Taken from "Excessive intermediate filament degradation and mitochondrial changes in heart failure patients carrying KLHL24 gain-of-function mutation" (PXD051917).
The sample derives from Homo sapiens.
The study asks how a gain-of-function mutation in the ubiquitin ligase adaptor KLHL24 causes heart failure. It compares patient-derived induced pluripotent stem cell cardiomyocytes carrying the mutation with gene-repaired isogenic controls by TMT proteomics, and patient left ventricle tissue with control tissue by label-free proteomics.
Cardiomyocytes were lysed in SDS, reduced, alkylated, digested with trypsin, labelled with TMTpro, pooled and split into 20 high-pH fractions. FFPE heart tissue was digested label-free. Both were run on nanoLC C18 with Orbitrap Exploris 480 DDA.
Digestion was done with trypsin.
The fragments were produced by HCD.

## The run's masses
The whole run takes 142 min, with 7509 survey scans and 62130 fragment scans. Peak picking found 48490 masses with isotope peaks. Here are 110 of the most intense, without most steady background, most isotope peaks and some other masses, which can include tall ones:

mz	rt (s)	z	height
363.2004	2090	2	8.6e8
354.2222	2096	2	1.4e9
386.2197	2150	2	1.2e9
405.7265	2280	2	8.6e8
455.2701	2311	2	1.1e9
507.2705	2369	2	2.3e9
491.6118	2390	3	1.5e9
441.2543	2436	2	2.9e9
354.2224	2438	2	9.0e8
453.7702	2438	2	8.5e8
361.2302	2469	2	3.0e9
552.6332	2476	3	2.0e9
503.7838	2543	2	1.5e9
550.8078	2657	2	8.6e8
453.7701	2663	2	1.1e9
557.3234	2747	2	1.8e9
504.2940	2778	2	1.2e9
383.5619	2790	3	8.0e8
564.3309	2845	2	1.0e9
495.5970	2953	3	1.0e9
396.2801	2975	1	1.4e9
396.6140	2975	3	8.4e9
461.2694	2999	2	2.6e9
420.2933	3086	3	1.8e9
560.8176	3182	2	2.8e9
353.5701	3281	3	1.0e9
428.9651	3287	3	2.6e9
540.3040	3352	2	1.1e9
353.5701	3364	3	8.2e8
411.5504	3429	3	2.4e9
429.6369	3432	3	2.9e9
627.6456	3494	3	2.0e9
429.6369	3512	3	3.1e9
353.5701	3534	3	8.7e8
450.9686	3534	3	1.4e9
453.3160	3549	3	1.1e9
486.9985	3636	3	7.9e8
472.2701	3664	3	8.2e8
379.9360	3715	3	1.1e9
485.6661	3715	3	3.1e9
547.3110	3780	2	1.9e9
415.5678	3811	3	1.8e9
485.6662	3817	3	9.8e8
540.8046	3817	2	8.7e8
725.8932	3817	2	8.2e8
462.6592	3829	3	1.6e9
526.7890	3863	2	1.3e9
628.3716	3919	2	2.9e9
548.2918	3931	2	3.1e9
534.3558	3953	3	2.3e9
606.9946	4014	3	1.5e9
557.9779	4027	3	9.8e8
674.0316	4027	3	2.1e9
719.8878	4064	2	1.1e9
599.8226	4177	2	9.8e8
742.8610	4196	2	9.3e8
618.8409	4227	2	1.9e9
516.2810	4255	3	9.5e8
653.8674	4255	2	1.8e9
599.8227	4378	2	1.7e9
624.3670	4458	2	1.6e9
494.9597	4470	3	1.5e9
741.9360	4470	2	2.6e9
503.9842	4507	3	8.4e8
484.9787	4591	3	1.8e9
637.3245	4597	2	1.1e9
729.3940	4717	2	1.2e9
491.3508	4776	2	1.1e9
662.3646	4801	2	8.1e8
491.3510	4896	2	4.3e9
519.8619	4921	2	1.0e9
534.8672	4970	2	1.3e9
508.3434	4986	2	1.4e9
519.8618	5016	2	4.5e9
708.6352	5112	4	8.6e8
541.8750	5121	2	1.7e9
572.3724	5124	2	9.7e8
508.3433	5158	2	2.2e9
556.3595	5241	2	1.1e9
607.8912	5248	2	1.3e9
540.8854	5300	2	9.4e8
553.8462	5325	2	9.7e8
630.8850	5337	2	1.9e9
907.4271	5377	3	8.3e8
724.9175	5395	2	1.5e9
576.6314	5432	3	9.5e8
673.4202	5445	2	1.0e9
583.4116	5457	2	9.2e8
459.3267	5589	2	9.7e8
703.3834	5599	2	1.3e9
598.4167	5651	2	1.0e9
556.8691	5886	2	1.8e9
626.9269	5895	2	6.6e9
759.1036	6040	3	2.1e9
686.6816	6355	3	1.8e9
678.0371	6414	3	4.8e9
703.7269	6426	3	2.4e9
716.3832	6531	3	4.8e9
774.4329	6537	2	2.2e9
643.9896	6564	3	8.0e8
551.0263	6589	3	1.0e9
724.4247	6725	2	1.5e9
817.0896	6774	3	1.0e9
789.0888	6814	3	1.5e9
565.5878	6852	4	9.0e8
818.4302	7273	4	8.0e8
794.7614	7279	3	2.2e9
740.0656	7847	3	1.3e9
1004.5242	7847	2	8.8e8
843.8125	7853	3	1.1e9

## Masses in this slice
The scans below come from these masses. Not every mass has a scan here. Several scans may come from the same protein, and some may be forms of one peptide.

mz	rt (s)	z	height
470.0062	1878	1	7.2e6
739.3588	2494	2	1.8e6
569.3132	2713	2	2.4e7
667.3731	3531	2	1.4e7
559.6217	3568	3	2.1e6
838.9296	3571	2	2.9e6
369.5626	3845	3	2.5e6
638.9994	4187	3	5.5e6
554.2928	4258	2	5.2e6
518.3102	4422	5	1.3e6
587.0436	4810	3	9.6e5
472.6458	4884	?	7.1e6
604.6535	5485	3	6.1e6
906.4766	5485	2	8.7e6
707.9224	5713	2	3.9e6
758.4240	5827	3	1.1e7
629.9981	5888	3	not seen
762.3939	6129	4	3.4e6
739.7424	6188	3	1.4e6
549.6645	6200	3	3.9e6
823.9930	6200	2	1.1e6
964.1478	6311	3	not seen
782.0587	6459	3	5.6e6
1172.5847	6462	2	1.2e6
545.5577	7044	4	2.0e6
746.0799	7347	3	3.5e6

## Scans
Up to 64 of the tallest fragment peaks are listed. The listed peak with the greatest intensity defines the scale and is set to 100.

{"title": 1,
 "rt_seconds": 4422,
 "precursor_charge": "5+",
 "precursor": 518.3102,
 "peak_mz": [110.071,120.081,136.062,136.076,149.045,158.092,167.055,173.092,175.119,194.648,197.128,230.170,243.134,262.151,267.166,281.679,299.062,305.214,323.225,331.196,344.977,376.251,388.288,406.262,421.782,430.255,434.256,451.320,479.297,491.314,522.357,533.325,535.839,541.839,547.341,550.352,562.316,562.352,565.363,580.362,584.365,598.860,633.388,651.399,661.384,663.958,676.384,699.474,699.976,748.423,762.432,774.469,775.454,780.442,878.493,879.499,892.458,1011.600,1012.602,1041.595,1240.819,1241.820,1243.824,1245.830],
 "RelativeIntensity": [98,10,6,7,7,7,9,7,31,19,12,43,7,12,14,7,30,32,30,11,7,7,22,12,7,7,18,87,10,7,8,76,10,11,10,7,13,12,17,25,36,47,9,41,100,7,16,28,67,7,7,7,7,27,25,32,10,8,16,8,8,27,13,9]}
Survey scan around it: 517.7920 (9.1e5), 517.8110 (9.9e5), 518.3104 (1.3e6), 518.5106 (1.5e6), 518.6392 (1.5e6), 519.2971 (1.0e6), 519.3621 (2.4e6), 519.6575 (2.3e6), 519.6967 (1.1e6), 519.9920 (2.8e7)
Peptide: no peptide assigned

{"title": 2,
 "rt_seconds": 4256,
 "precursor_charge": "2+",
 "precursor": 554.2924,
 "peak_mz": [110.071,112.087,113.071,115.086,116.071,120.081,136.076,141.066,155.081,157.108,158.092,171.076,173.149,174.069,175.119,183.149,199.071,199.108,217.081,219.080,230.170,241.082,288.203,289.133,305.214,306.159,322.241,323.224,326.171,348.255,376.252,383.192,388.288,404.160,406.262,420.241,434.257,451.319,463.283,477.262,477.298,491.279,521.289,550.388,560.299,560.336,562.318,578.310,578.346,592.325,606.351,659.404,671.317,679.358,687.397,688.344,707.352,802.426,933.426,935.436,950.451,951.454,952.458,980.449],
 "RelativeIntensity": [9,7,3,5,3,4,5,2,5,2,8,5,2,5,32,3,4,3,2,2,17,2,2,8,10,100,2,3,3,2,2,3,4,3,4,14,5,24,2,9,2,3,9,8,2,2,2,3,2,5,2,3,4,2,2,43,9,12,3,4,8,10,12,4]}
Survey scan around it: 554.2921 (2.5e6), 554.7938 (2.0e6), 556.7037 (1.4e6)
Peptide: (tmtpro)-DGPLDMR
Conf.: 0.98
Ions assigned: {"y(2)": 306.159, "y(6)": 688.344, "y(1)": 175.119, "b(1)": 420.241, "b(5)": 802.426, "tag ion": 305.214, "b(2)": 477.262, "y(1)-NH3": 158.092, "y(2)-NH3": 289.133, "immonium R-NH3": 112.087, "int. GP": 155.081, "y(6)-NH3": 671.317, "int. PLD": 326.171, "int. GPLD": 383.192, "y(3)-NH3": 404.160, "a(4)": 659.404, "b(4)": 687.397, "y(1)-H2O": 157.108}

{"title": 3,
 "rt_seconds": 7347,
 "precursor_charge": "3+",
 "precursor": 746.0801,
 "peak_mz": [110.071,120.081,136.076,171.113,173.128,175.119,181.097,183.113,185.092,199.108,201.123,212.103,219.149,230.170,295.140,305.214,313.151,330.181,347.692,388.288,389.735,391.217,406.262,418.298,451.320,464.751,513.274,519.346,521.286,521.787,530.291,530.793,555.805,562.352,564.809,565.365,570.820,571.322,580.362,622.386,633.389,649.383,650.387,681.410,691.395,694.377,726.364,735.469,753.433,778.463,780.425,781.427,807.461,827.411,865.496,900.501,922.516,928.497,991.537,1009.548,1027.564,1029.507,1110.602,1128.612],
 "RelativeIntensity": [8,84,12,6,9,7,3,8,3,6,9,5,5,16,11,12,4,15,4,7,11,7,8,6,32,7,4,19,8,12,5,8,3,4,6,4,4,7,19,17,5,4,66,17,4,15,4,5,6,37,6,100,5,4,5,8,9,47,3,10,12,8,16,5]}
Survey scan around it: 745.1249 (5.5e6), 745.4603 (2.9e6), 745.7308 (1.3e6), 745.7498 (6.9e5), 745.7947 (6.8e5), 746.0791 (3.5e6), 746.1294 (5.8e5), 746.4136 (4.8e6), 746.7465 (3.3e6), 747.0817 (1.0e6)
Peptide: (tmtpro)-TLMMFVTVSGSPTEK(tmtpro)
Conf.: 0.99
Ions assigned: {"b(4)": 781.427, "immonium F": 120.081, "b(3)": 650.387, "b(5)": 928.497, "y(4)": 778.463, "y(1)": 451.320, "b(2)": 519.346, "y(2)": 580.362, "y(3)": 681.410, "a(3)": 622.386, "b(7)-H2O": 1110.602, "b(6)": 1027.564, "tag ion": 305.214, "y(4)++": 389.735, "y(7)": 1009.548, "int. VT": 201.123, "y(6)": 922.516, "int. VT-CO": 173.128, "int. VT-H2O": 183.113, "a(5)": 900.501, "b(1)": 406.262, "int. PT-CO": 171.113, "a(4)": 753.433, "int. PT": 199.108, "b(7)": 1128.612, "y(5)": 865.496, "y(2)-H2O": 562.352, "int. SP": 185.092, "int. PT-H2O": 181.097, "y(7)-H2O": 991.537}

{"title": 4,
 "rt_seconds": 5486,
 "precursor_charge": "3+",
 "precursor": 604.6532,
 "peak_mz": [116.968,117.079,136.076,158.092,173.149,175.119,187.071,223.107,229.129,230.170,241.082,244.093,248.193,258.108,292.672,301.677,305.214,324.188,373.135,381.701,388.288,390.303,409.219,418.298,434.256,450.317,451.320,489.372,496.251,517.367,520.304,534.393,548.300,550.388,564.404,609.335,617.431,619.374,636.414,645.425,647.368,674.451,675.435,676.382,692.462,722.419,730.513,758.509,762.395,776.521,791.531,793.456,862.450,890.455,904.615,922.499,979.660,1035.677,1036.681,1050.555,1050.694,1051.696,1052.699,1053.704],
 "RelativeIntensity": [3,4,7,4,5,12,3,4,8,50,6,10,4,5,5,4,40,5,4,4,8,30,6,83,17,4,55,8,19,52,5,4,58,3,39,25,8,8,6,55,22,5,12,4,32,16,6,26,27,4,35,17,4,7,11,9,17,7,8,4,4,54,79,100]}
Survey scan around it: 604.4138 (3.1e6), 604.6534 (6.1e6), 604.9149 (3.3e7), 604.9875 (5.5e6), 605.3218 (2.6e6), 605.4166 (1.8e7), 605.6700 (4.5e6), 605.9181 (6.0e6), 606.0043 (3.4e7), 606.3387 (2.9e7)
Peptide: (tmtpro)-ENVDQEALLSYAR
Conf.: 0.99
Ions assigned: {"b(2)": 548.300, "tag ion": 305.214, "b(4)": 762.395, "y(5)": 609.335, "b(3)": 647.368, "y(4)": 496.251, "b(1)": 434.256, "y(7)": 793.456, "y(6)": 722.419, "y(1)": 175.119, "y(8)": 922.499, "a(3)": 619.374, "y(2)-NH3": 229.129, "b(5)": 890.455, "immonium Y": 136.076, "y(3)": 409.219, "a(2)": 520.304, "y(9)": 1050.555, "y(1)-NH3": 158.092, "int. DQE": 373.135}

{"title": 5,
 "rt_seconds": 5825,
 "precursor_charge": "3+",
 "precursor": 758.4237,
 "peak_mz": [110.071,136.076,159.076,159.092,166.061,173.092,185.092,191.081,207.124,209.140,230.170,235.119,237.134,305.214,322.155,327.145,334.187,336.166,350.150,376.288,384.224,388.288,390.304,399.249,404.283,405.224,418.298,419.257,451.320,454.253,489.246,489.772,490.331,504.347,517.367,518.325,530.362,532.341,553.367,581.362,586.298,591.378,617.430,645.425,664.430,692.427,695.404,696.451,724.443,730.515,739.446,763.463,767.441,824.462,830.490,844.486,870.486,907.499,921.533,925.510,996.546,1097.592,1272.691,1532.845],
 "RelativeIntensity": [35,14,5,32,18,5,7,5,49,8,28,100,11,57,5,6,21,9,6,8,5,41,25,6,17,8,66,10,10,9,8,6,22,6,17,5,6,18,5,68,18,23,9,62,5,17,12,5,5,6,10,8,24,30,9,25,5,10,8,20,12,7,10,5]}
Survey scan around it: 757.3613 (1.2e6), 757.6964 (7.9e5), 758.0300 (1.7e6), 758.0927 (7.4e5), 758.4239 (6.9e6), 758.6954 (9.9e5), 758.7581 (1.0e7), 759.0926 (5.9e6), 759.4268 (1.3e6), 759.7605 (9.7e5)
Peptide: (tmtpro)-IYWGTATTGK(tmtpro)PHVAY
Conf.: 0.99
Ions assigned: {"b(2)": 581.362, "b(1)": 418.298, "tag ion": 305.214, "immonium H": 110.071, "immonium W": 159.092, "b(4)": 824.462, "a(1)": 390.304, "b(10)++": 844.486, "b(3)": 767.441, "int. TGK(tmtpro)": 591.378, "int. PHV": 334.187, "b(5)": 925.510, "y(5)": 586.298, "int. TTGK(tmtpro)": 692.427, "immonium Y": 136.076, "b(6)": 996.546, "a(3)": 739.446, "b(5)-H2O": 907.499, "int. PHVA": 405.224, "y(4)": 489.246, "b(7)": 1097.592, "int. GK(tmtpro)PH": 724.443, "a(2)": 553.367}

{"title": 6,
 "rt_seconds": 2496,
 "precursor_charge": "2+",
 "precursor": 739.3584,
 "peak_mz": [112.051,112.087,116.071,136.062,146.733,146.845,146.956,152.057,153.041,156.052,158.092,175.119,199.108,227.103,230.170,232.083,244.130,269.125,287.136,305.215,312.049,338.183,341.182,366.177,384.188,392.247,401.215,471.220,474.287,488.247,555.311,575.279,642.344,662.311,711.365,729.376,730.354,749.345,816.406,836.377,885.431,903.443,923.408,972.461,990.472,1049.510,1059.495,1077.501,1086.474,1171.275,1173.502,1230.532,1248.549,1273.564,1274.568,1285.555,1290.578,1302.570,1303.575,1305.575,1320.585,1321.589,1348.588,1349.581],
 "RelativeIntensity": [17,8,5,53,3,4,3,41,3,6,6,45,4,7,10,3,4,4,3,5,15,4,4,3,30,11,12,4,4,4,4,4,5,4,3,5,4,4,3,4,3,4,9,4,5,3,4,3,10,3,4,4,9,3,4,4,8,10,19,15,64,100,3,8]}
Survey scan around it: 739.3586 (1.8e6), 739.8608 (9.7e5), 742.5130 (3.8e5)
Peptide: (tmtpro)-SYSSSSSSPER
Conf.: 0.99
Ions assigned: {"y(1)": 175.119, "y(3)-NH3": 384.188, "y(3)": 401.215, "b(1)": 392.247, "y(10)": 1086.474, "y(9)": 923.408, "immonium R-NH3": 112.087, "y(1)-NH3": 158.092, "tag ion": 305.215, "b(3)": 642.344, "b(4)": 729.376, "b(7)": 990.472, "b(6)": 903.443, "y(6)": 662.311, "prec-H2O++": 730.354, "b(7)-H2O": 972.461, "b(8)-H2O": 1059.495, "y(4)": 488.247, "y(8)": 836.377, "y(5)": 575.279, "b(2)": 555.311, "y(4)-NH3": 471.220, "y(7)": 749.345, "b(5)": 816.406, "b(8)": 1077.501, "b(4)-H2O": 711.365, "b(6)-H2O": 885.431, "y(2)-NH3": 287.136, "a(8)": 1049.510}

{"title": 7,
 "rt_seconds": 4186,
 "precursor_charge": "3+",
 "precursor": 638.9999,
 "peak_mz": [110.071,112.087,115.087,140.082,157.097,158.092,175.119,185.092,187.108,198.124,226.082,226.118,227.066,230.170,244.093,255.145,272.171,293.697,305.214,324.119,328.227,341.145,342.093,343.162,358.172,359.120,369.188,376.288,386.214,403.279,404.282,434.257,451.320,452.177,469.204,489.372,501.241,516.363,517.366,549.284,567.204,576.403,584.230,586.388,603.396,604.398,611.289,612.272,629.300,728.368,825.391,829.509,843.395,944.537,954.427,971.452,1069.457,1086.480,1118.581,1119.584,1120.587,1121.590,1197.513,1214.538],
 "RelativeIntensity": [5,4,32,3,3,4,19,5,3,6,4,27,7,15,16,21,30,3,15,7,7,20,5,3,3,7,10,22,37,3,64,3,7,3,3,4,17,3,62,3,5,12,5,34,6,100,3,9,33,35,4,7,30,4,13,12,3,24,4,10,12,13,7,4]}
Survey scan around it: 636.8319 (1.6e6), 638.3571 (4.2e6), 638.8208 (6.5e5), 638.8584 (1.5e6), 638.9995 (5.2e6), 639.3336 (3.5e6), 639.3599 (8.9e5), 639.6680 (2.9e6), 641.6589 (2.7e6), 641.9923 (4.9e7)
Peptide: (tmtpro)-VLSPQDQDVQDNPR
Conf.: 0.99
Ions assigned: {"b(3)": 604.398, "b(1)": 404.282, "b(2)": 517.366, "y(3)": 386.214, "y(6)": 728.368, "b(3)-H2O": 586.388, "y(5)": 629.300, "y(2)": 272.171, "y(7)": 843.395, "int. PQ": 226.118, "y(9)": 1086.480, "a(1)": 376.288, "y(2)-NH3": 255.145, "int. PQD": 341.145, "y(1)": 175.119, "y(4)": 501.241, "int. QD": 244.093, "tag ion": 305.214, "y(8)-NH3": 954.427, "y(8)": 971.452, "a(3)": 576.403, "y(3)-NH3": 369.188, "y(5)-NH3": 612.272, "y(10)-NH3": 1197.513, "b(5)": 829.509, "int. DQD": 359.120, "int. PQ-CO": 198.124, "int. PQDQD": 584.230, "int. SP": 185.092, "b(6)": 944.537, "a(2)": 489.372, "y(7)-H2O": 825.391, "y(1)-NH3": 158.092, "immonium R-NH3": 112.087, "y(10)": 1214.538, "y(5)-H2O": 611.289, "int. SP-CO": 157.097, "int. QDV": 343.162, "y(9)-NH3": 1069.457, "int. PQDQ": 469.204}

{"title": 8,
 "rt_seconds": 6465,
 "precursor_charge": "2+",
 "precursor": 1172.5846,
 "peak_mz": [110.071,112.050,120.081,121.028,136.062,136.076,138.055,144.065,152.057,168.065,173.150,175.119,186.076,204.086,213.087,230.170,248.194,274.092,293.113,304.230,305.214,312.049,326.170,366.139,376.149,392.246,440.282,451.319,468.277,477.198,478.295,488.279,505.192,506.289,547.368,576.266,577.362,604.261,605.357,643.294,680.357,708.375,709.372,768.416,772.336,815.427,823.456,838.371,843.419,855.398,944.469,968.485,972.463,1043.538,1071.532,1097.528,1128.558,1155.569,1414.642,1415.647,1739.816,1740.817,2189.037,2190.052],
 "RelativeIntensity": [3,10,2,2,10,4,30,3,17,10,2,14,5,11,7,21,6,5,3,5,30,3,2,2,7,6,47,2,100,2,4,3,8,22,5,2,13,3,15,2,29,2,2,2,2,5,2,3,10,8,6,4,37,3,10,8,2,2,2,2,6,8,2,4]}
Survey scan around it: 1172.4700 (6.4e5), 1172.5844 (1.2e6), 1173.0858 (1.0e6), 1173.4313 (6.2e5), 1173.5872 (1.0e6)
Peptide: (tmtpro)-SNVPVETTDEIPFSFSDR
Conf.: 0.99
Ions assigned: {"tag ion": 305.214, "b(2)": 506.289, "b(3)": 605.357, "y(1)": 175.119, "a(3)": 577.362, "y(7)": 855.398, "y(15) iso1": 1740.817, "y(9)": 1097.528, "b(1)": 392.246, "y(15)": 1739.816, "y(8)": 968.485, "a(2)": 478.295, "y(7)-NH3": 838.371, "b(2)-H2O": 488.279, "immonium F": 120.081, "y(12) iso1": 1415.647, "y(12)": 1414.642}

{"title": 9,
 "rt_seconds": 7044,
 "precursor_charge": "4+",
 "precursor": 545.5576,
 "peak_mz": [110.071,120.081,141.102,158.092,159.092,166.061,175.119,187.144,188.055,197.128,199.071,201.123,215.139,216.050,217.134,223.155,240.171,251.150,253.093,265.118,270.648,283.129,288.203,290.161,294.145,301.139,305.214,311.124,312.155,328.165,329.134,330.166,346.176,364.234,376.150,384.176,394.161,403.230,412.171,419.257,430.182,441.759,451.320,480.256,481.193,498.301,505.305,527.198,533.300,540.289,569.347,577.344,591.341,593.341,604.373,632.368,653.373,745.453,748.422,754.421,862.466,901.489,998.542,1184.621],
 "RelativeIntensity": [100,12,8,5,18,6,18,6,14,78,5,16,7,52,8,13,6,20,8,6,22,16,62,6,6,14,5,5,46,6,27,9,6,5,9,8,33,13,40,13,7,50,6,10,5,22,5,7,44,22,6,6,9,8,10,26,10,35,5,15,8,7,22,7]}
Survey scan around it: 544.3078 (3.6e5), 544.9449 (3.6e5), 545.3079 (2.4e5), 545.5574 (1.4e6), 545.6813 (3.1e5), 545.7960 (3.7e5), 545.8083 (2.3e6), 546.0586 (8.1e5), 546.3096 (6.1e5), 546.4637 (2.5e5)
Peptide: (tmtpro)-NNVLHLWPFTIHDLR
Conf.: 0.99
Ions assigned: {"immonium H": 110.071, "int. TI-H2O": 197.128, "y(2)": 288.203, "b(5)++": 441.759, "b(2)": 533.300, "b(4)": 745.453, "b(3)": 632.368, "b(6)++": 498.301, "y(4)": 540.289, "y(4)++": 270.648, "y(8)": 998.542, "int. LH": 251.150, "y(1)": 175.119, "immonium W": 159.092, "y(6)": 754.421, "y(3)": 403.230, "int. LH-CO": 223.155, "b(1)": 419.257, "immonium F": 120.081, "y(5)": 653.373, "a(3)": 604.373, "b(7)++": 591.341, "int. HD": 253.093, "int. TI": 215.139, "y(9)": 1184.621, "y(7)": 901.489, "int. TI-CO": 187.144, "int. PFT-H2O": 328.165, "int. PFT": 346.176, "int. LHL": 364.234, "a(2)": 505.305, "tag ion": 305.214, "y(1)-NH3": 158.092}

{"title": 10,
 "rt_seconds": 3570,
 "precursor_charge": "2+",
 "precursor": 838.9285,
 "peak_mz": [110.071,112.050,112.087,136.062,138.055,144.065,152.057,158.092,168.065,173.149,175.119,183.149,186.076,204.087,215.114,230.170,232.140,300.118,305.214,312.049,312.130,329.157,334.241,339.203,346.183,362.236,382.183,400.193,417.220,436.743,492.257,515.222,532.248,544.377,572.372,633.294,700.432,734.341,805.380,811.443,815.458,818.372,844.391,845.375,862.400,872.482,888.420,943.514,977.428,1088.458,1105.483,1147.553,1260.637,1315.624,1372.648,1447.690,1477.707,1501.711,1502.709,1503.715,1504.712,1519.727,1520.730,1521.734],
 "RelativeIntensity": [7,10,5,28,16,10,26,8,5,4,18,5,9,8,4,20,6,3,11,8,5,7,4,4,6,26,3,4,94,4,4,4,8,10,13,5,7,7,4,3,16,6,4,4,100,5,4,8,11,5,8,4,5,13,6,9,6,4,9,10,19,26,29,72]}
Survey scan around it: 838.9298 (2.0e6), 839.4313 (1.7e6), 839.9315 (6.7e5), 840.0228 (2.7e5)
Peptide: (tmtpro)-GPLQDGATTDANGR
Conf.: 0.99
Ions assigned: {"y(9)": 862.400, "y(4)": 417.220, "b(1)": 362.236, "y(1)": 175.119, "b(5)": 815.458, "b(3)": 572.372, "y(13)": 1315.624, "y(10)": 977.428, "tag ion": 305.214, "a(3)": 544.377, "y(1)-NH3": 158.092, "b(7)": 943.514, "y(11)": 1105.483, "y(5)": 532.248, "b(4)": 700.432, "y(3)-NH3": 329.157, "y(7)": 734.341, "y(3)": 346.183, "y(2)": 232.140, "b(6)": 872.482, "b(10)": 1260.637, "immonium R-NH3": 112.087, "y(6)": 633.294, "y(11)-NH3": 1088.458, "y(5)-NH3": 515.222, "y(9)-H2O": 844.391, "y(2)-NH3": 215.114, "int. PLQ": 339.203, "y(8)": 805.380, "a(1)": 334.241, "y(9)-NH3": 845.375, "y(4)-NH3": 400.193}

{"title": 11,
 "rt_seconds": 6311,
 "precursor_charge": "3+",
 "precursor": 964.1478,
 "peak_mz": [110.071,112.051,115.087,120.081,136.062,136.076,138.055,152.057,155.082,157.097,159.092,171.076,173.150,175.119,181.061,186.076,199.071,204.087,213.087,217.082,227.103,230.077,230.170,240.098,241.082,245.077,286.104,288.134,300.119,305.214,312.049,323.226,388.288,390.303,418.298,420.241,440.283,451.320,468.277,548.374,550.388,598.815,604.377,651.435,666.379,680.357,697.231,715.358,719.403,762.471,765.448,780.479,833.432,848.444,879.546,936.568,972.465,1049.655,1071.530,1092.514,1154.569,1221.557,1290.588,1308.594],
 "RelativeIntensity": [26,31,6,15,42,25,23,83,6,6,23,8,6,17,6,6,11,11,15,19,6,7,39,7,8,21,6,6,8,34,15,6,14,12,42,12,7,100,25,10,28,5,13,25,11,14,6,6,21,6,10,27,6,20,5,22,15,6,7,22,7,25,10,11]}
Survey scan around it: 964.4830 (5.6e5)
Peptide: (tmtpro)-IWDEDEESTDTSEIGVETVK(tmtpro)
Conf.: 0.99
Ions assigned: {"y(1)": 451.320, "b(1)": 418.298, "tag ion": 305.214, "y(2)": 550.388, "y(4)": 780.479, "y(3)": 651.435, "b(7)": 1221.557, "immonium W": 159.092, "y(6)": 936.568, "b(6)": 1092.514, "b(3)": 719.403, "b(4)": 848.444, "b(2)": 604.377, "a(1)": 390.303, "b(8)": 1308.594, "b(8)-H2O": 1290.588, "y(4)-H2O": 762.471, "y(7)": 1049.655, "y(5)": 879.546}

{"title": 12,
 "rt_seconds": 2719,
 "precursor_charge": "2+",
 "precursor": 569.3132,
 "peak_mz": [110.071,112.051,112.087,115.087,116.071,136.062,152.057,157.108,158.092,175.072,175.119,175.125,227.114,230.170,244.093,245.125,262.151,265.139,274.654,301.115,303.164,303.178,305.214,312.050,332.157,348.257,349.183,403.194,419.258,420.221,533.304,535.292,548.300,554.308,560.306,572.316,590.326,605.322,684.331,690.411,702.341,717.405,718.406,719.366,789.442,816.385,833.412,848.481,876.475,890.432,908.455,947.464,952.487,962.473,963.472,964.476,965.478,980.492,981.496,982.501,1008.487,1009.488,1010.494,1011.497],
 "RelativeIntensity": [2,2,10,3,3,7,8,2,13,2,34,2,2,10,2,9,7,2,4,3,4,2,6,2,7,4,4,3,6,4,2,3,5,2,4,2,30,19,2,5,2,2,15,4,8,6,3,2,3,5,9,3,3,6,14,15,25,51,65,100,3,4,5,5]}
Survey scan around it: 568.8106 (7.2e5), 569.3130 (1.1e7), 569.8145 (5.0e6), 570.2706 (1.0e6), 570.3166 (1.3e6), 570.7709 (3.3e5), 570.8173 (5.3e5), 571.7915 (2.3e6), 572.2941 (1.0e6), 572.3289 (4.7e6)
Peptide: (tmtpro)-NEGLASSR
Conf.: 0.99
Ions assigned: {"y(1)": 175.119, "y(6)": 590.326, "b(3)": 605.322, "b(4)": 718.406, "y(1)-NH3": 158.092, "immonium R-NH3": 112.087, "y(2)-NH3": 245.125, "b(5)": 789.442, "y(3)-NH3": 332.157, "y(2)": 262.151, "tag ion": 305.214, "b(1)": 419.258, "b(2)": 548.300, "a(4)": 690.411, "prec-H2O++": 560.306, "y(7)": 719.366, "y(3)": 349.183, "y(4)": 420.221, "y(4)-NH3": 403.194, "b(6)": 876.475, "y(5)": 533.304, "y(1)-H2O": 157.108, "a(6)": 848.481, "y(7)-NH3": 702.341, "y(6)-H2O": 572.316}

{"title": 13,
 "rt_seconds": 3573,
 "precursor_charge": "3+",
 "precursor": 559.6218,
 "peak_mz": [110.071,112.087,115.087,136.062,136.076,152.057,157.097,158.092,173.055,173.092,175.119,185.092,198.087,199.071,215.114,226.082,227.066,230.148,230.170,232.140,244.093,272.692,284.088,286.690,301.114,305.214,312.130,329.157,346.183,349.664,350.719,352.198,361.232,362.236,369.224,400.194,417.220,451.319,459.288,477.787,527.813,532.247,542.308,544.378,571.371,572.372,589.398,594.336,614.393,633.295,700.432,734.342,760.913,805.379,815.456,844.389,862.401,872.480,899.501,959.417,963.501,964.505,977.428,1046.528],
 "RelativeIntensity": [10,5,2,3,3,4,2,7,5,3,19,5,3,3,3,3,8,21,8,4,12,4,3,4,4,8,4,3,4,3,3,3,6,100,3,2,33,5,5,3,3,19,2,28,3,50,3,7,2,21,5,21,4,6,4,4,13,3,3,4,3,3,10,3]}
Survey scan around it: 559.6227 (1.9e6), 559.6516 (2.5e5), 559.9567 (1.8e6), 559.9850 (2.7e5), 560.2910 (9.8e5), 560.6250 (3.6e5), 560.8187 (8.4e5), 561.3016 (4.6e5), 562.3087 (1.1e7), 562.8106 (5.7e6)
The same neutral mass as scan 10, in a different charge state and at about the same time. Recurring here: that scan's y(3), y(4), y(5), y(6), y(7), y(8), y(9) and y(10).
Peptide: (tmtpro)-GPLQDGATTDANGR
Conf.: 0.99
Ions assigned: {"b(1)": 362.236, "b(3)": 572.372, "y(4)": 417.220, "a(3)": 544.378, "y(7)": 734.342, "y(6)": 633.295, "y(5)": 532.247, "y(1)": 175.119, "y(9)": 862.401, "int. QD": 244.093, "y(10)": 977.428, "tag ion": 305.214, "y(1)-NH3": 158.092, "y(8)": 805.379, "int. DG": 173.055, "b(4)": 700.432, "immonium R-NH3": 112.087, "b(2)": 459.288, "y(9)-H2O": 844.389, "y(10)-H2O": 959.417, "y(3)": 346.183, "y(2)": 232.140, "b(5)": 815.456, "int. QDG": 301.114, "y(3)-NH3": 329.157, "b(6)": 872.480, "y(2)-NH3": 215.114, "int. AT": 173.092, "y(4)-NH3": 400.194}

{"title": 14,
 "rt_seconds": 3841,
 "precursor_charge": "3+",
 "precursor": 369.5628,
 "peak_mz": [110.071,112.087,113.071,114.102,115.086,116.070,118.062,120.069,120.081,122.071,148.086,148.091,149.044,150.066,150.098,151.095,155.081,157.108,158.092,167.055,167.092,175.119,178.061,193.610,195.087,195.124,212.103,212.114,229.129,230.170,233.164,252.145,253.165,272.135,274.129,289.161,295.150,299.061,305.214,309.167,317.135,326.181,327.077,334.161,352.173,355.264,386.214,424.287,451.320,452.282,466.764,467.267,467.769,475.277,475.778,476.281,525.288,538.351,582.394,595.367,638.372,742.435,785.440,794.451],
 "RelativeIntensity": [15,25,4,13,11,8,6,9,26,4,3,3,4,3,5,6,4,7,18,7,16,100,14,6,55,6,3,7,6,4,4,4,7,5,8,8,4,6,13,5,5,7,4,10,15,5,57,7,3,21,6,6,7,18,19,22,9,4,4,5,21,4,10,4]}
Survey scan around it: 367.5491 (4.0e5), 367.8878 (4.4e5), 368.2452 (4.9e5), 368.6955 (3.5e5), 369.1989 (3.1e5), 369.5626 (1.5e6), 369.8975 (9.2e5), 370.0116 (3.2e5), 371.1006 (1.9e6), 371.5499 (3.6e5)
Peptide: (tmtpro)-FLRPGGR
Conf.: 0.95
Ions assigned: {"y(1)": 175.119, "y(4)": 386.214, "immonium F": 120.081, "immonium R-NH3": 112.087, "y(6)-NH3": 638.372, "b(1)": 452.282, "y(1)-NH3": 158.092, "tag ion": 305.214, "y(5)-NH3": 525.288, "y(3)": 289.161, "y(1)-H2O": 157.108, "a(1)": 424.287, "y(4)++": 193.610, "y(3)-NH3": 272.135, "int. PGG": 212.103}

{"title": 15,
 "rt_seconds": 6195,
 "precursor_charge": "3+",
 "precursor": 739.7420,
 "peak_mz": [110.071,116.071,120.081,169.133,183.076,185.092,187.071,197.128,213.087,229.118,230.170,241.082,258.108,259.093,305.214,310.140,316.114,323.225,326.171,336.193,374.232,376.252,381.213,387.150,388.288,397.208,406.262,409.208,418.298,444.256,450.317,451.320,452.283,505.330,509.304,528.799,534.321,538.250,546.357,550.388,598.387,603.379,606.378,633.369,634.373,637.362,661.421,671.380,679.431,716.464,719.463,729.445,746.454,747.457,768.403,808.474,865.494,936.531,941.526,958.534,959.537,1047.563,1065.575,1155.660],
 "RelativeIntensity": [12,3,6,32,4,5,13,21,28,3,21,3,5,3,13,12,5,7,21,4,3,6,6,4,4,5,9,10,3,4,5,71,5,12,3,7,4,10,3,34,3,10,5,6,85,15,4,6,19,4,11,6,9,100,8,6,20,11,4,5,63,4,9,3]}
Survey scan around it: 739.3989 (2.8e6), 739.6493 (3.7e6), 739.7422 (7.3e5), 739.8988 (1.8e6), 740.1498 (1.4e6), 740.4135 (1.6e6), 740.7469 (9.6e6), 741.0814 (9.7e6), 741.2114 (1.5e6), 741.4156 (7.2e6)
Peptide: (tmtpro)-ATGHPFVQYQWFK(tmtpro)
Conf.: 0.90
Ions assigned: {"y(1)": 451.320, "tag ion": 305.214, "immonium H": 110.071, "b(1)": 376.252, "immonium F": 120.081, "b(4)": 671.380, "b(4)++": 336.193, "b(3)": 534.321, "y(2)": 598.387}

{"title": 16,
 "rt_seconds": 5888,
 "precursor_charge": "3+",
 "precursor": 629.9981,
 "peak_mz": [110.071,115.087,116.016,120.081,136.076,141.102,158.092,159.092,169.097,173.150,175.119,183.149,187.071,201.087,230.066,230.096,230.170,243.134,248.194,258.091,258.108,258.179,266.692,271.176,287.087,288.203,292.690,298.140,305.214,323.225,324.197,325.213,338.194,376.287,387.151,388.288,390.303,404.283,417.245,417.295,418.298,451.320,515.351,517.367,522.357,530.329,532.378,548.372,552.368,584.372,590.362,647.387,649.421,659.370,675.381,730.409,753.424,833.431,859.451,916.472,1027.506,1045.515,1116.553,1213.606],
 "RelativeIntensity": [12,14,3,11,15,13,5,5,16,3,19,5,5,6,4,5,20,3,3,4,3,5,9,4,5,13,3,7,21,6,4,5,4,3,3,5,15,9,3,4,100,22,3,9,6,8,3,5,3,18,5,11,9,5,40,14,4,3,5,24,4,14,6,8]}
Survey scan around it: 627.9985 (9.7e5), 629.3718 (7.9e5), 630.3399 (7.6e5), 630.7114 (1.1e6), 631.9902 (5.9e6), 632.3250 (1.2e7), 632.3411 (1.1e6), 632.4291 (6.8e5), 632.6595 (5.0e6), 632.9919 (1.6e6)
Peptide: (tmtpro)-LPC(cam)PAEGEAELELR
Conf.: 0.99
Ions assigned: {"b(1)": 418.298, "b(3)": 675.381, "y(8)": 916.472, "tag ion": 305.214, "y(1)": 175.119, "int. PA": 169.097, "a(1)": 390.303, "y(9)": 1045.515, "y(6)": 730.409, "int. PA-CO": 141.102, "y(2)": 288.203, "a(3)": 647.387, "y(4)": 530.329, "y(11)": 1213.606, "int. PAE": 298.140, "int. AE": 201.087, "y(10)": 1116.553, "y(5)": 659.370, "int. PC(cam)-CO": 230.096, "y(1)-NH3": 158.092, "int. EG": 187.071, "y(7)": 859.451, "y(2)-NH3": 271.176, "y(9)-H2O": 1027.506, "int. PC(cam)": 258.091, "int. EL": 243.134, "y(3)": 417.245, "int. AEG": 258.108, "int. AEGE": 387.151, "b(2)": 515.351}

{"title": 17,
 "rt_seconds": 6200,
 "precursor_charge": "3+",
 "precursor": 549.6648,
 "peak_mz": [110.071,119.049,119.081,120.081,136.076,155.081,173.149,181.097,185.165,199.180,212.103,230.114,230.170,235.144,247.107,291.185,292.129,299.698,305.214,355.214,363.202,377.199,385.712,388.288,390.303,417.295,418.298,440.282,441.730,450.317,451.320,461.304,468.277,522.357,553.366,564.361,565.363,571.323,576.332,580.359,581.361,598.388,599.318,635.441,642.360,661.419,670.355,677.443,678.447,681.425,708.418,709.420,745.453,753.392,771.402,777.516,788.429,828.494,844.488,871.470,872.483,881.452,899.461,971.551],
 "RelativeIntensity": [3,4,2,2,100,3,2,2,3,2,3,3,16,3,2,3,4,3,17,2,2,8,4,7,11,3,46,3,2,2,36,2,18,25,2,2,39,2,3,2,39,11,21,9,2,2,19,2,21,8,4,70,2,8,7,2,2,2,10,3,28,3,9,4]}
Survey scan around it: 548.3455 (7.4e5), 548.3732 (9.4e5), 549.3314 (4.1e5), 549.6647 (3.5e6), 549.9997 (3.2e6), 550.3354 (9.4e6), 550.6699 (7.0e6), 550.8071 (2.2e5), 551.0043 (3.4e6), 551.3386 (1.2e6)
Peptide: (tmtpro)-YMATQLLAK(tmtpro)
Conf.: 0.99
Ions assigned: {"immonium Y": 136.076, "y(1)": 451.320, "y(2)": 522.357, "b(2)": 599.318, "b(3)": 670.355, "b(1)": 468.277, "tag ion": 305.214, "b(5)": 899.461, "y(3)": 635.441, "b(4)-H2O": 753.392, "b(4)": 771.402, "a(5)": 871.470, "a(1)": 440.282, "int. TQ": 230.114, "b(5)-H2O": 881.452, "int. TQ-H2O": 212.103, "a(3)": 642.360, "a(2)": 571.323}
Further peaks fit a co-eluting peptide: (tmtpro)-IYQYVINK(tmtpro) (3+, m/z 550.34): y(2) 565.363, b(2) 581.361, y(3) 678.447, b(3) 709.420, y(4) 777.516, b(4) 872.483, b(5) 971.551

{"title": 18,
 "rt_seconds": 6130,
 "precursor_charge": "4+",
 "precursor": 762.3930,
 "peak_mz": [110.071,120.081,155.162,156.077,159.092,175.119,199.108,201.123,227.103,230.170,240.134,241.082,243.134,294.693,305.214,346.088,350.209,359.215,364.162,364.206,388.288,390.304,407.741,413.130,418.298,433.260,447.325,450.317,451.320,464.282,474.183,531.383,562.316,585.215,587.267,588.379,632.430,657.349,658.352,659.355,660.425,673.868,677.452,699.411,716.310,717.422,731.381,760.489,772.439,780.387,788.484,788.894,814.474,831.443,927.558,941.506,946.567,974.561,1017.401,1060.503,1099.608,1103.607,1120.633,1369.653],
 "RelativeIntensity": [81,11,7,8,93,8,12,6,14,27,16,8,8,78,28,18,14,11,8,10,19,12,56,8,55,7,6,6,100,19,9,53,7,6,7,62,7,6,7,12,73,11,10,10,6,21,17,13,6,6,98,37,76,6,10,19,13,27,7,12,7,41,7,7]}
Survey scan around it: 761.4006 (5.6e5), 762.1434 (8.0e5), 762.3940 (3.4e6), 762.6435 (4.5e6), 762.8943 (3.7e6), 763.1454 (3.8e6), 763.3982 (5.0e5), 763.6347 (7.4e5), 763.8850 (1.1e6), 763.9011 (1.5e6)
Peptide: LLEQWEK(tmtpro)DDDIEEGDLPEHK(tmtpro)
Conf.: 0.90
Ions assigned: {"y(1)": 451.320, "immonium W": 159.092, "immonium H": 110.071, "y(2)++": 294.693, "y(4)": 814.474, "y(2)": 588.379, "y(4)++": 407.741, "b(10)++": 788.894, "tag ion": 305.214, "y(3)": 717.422, "y(5)++": 464.282, "int. DDD": 346.088, "b(9)++": 731.381, "y(3)-H2O++": 350.209, "int. PE": 227.103, "b(15)++": 1060.503, "int. PE-CO": 199.108, "y(3)++": 359.215, "b(8)++": 673.868, "y(3)-H2O": 699.411, "y(5)": 927.558, "int. PEH": 364.162, "int. LE": 243.134, "y(7)": 1099.608, "b(10)-NH3++": 780.387}

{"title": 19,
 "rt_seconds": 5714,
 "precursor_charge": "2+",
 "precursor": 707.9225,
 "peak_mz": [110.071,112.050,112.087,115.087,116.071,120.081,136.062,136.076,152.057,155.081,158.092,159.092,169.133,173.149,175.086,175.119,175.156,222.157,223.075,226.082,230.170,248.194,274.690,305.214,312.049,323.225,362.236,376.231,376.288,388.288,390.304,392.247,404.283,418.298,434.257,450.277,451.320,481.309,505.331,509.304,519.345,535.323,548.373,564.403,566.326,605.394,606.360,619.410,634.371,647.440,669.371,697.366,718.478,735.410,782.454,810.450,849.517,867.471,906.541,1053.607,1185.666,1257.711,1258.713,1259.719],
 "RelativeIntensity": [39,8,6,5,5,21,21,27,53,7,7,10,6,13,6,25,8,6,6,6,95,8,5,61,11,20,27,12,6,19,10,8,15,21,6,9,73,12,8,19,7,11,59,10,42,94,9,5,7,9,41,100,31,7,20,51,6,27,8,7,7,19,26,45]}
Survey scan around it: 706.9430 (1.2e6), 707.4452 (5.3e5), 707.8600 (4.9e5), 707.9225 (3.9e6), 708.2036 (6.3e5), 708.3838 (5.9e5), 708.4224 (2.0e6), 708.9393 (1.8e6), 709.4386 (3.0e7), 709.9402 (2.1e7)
Peptide: (tmtpro)-GFGMIGPK(tmtpro)
Conf.: 0.99
Ions assigned: {"b(4)": 697.366, "y(3)": 605.394, "y(1)": 451.320, "tag ion": 305.214, "y(2)": 548.373, "b(5)": 810.450, "b(3)": 566.326, "a(4)": 669.371, "y(4)": 718.478, "b(6)": 867.471, "b(1)": 362.236, "immonium F": 120.081, "a(5)": 782.454, "b(2)": 509.304, "a(2)": 481.309, "y(6)": 906.541, "int. GP": 155.081, "y(7)": 1053.607, "y(5)": 849.517}

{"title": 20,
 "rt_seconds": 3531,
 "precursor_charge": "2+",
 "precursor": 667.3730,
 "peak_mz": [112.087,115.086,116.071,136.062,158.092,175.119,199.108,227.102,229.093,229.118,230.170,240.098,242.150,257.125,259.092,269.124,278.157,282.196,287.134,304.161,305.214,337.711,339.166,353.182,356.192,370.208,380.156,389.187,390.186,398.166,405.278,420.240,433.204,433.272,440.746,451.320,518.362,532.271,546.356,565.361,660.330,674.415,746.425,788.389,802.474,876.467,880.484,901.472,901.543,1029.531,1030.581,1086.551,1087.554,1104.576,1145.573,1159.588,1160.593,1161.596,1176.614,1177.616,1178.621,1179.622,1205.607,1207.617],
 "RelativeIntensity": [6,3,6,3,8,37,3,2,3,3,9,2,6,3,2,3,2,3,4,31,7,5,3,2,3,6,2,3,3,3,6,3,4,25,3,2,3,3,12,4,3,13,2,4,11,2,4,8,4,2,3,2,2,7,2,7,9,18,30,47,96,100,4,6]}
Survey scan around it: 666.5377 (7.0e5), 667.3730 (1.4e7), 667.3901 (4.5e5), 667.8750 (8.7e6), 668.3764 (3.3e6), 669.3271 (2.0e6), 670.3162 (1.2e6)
Peptide: (tmtpro)-QLQQVEER
Conf.: 0.99
Ions assigned: {"y(1)": 175.119, "y(2)": 304.161, "b(1)": 433.272, "b(3)": 674.415, "b(2)": 546.356, "b(4)": 802.474, "y(1)-NH3": 158.092, "y(7)": 901.472, "tag ion": 305.214, "a(1)": 405.278, "int. LQQ": 370.208, "immonium R-NH3": 112.087, "y(2)-NH3": 287.134, "b(5)": 901.543, "y(3)": 433.204, "y(6)": 788.389, "y(4)": 532.271, "y(5)": 660.330, "a(2)": 518.362, "b(6)": 1030.581, "int. QQV": 356.192}

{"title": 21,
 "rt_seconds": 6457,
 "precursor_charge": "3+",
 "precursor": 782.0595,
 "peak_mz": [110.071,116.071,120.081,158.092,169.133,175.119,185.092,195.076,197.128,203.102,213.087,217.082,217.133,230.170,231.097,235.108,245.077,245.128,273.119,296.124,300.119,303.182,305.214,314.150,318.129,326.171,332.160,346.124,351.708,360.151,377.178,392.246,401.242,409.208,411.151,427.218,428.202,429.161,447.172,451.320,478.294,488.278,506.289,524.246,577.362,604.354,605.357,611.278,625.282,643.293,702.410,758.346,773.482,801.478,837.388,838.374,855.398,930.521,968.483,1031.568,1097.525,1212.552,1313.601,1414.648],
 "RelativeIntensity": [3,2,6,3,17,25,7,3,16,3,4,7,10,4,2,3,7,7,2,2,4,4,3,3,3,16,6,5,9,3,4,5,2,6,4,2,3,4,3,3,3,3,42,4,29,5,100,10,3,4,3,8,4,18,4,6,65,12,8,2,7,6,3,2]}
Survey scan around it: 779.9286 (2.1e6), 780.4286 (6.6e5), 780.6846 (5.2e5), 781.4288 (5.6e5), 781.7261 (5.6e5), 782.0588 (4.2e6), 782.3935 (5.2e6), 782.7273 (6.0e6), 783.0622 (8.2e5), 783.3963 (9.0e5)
Same neutral mass as scan 8, in a different charge state and at about the same time. The peaks in common include scan 8's b(1), b(2), b(3), y(1), y(7), y(8), y(9) and y(12).
Peptide: (tmtpro)-SNVPVETTDEIPFSFSDR
Conf.: 0.99
Ions assigned: {"b(3)": 605.357, "y(7)": 855.398, "b(2)": 506.289, "a(3)": 577.362, "y(1)": 175.119, "b(5)": 801.478, "int. VP-CO": 169.133, "int. VP": 197.128, "int. PVE": 326.171, "b(6)": 930.521, "y(5)": 611.278, "int. PF-CO": 217.133, "y(6)": 758.346, "y(8)": 968.483, "int. DE": 245.077, "int. TT-H2O": 185.092, "y(9)": 1097.525, "int. TD": 217.082, "int. PF": 245.128, "immonium F": 120.081, "int. PFS": 332.160, "y(10)": 1212.552, "y(7)-NH3": 838.374, "b(1)": 392.246, "int. TDE": 346.124, "a(5)": 773.482, "y(4)": 524.246, "y(7)-H2O": 837.388, "int. ET-H2O": 213.087, "int. PVETTD": 643.293, "int. TTD-H2O": 300.119, "y(3)": 377.178, "int. TTD": 318.129, "a(2)": 478.294, "y(11)": 1313.601, "y(3)-NH3": 360.151, "int. ETTD": 447.172, "int. PFS-H2O": 314.150, "b(2)-H2O": 488.278, "y(1)-NH3": 158.092, "b(4)": 702.410, "int. FS": 235.108, "int. TT": 203.102, "y(7)++": 428.202, "tag ion": 305.214, "int. ET": 231.097, "int. PVET": 427.218, "y(12)": 1414.648, "b(7)": 1031.568, "y(2)-NH3": 273.119}

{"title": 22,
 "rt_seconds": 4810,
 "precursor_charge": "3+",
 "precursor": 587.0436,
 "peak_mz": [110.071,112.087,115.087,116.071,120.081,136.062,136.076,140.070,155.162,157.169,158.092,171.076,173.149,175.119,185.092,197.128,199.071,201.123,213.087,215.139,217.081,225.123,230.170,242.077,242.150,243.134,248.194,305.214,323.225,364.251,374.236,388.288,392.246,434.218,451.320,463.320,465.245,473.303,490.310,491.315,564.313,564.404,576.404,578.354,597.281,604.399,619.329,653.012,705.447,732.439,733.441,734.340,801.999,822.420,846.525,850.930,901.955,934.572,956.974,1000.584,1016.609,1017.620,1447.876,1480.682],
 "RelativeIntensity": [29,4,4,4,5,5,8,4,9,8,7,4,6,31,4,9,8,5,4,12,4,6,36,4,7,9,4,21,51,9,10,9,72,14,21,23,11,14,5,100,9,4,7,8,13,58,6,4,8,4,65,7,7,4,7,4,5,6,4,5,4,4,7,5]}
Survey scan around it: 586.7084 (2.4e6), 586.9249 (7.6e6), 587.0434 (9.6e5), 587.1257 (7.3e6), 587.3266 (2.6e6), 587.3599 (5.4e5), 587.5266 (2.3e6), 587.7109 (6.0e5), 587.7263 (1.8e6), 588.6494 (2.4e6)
Peptide: no reliable match

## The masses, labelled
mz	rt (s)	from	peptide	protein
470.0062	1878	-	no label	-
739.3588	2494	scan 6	(tmtpro)-SYSSSSSSPER	ZRANB2
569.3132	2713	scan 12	(tmtpro)-NEGLASSR	ARMCX1
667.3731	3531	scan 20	(tmtpro)-QLQQVEER	MICAL3
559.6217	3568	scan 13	(tmtpro)-GPLQDGATTDANGR	MICAL3
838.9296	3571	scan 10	(tmtpro)-GPLQDGATTDANGR	MICAL3
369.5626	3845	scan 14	(tmtpro)-FLRPGGR	METTL15
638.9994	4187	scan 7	(tmtpro)-VLSPQDQDVQDNPR	METTL15
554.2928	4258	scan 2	(tmtpro)-DGPLDMR	METTL15
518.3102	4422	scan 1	no label	-
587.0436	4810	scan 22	no label	-
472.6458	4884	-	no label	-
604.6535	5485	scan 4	(tmtpro)-ENVDQEALLSYAR	MICAL3
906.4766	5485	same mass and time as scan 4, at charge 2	(tmtpro)-ENVDQEALLSYAR	MICAL3
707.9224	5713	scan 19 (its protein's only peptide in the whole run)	(tmtpro)-GFGMIGPK(tmtpro)	TMEM214 (rests on one peptide)
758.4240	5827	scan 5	(tmtpro)-IYWGTATTGK(tmtpro)PHVAY	YARS1
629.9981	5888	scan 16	(tmtpro)-LPC(cam)PAEGEAELELR	MICAL3
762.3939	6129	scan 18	LLEQWEK(tmtpro)DDDIEEGDLPEHK(tmtpro)	MESD
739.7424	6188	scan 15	(tmtpro)-ATGHPFVQYQWFK(tmtpro)	MALT1
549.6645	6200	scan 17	(tmtpro)-YMATQLLAK(tmtpro)	MICAL3
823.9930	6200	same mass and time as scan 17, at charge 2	(tmtpro)-YMATQLLAK(tmtpro)	MICAL3
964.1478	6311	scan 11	(tmtpro)-IWDEDEESTDTSEIGVETVK(tmtpro)	ARMCX1
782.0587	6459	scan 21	(tmtpro)-SNVPVETTDEIPFSFSDR	MALT1
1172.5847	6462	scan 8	(tmtpro)-SNVPVETTDEIPFSFSDR	MALT1
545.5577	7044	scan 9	(tmtpro)-NNVLHLWPFTIHDLR	MICAL3 (or a close relative)
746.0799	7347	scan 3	(tmtpro)-TLMMFVTVSGSPTEK(tmtpro)	MESD

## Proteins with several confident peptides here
- Scans 2, 7 and 14: 3 peptides of 12S rRNA N(4)-cytidine methyltransferase METTL15 (METTL15, A6NJ78). These scans cover residues 189-195, 309-315 and 382-395 of its 407 residues.
- Scans 3 and 18: 2 peptides of LRP chaperone MESD (MESD, Q14696). These scans cover residues 66-85 and 113-127 of its 234 residues.
- Scans 4, 9, 10, 13, 16, 17 and 20: 6 peptides of [F-actin]-monooxygenase MICAL3 (MICAL3, Q7RTP6). These scans cover residues 124-138, 328-340, 724-732, 843-856, 1119-1132 and 1857-1864 of its 2002 residues. 1 of the peptides could also come from a close relative.
- Scans 8, 15 and 21: 2 peptides of Mucosa-associated lymphoid tissue lymphoma translocation protein 1 (MALT1, Q9UDY8). These scans cover residues 150-162 and 801-818 of its 824 residues.
- Scans 11 and 12: 2 peptides of Armadillo repeat-containing X-linked protein 1 (ARMCX1, Q9P291). These scans cover residues 37-56 and 402-409 of its 453 residues.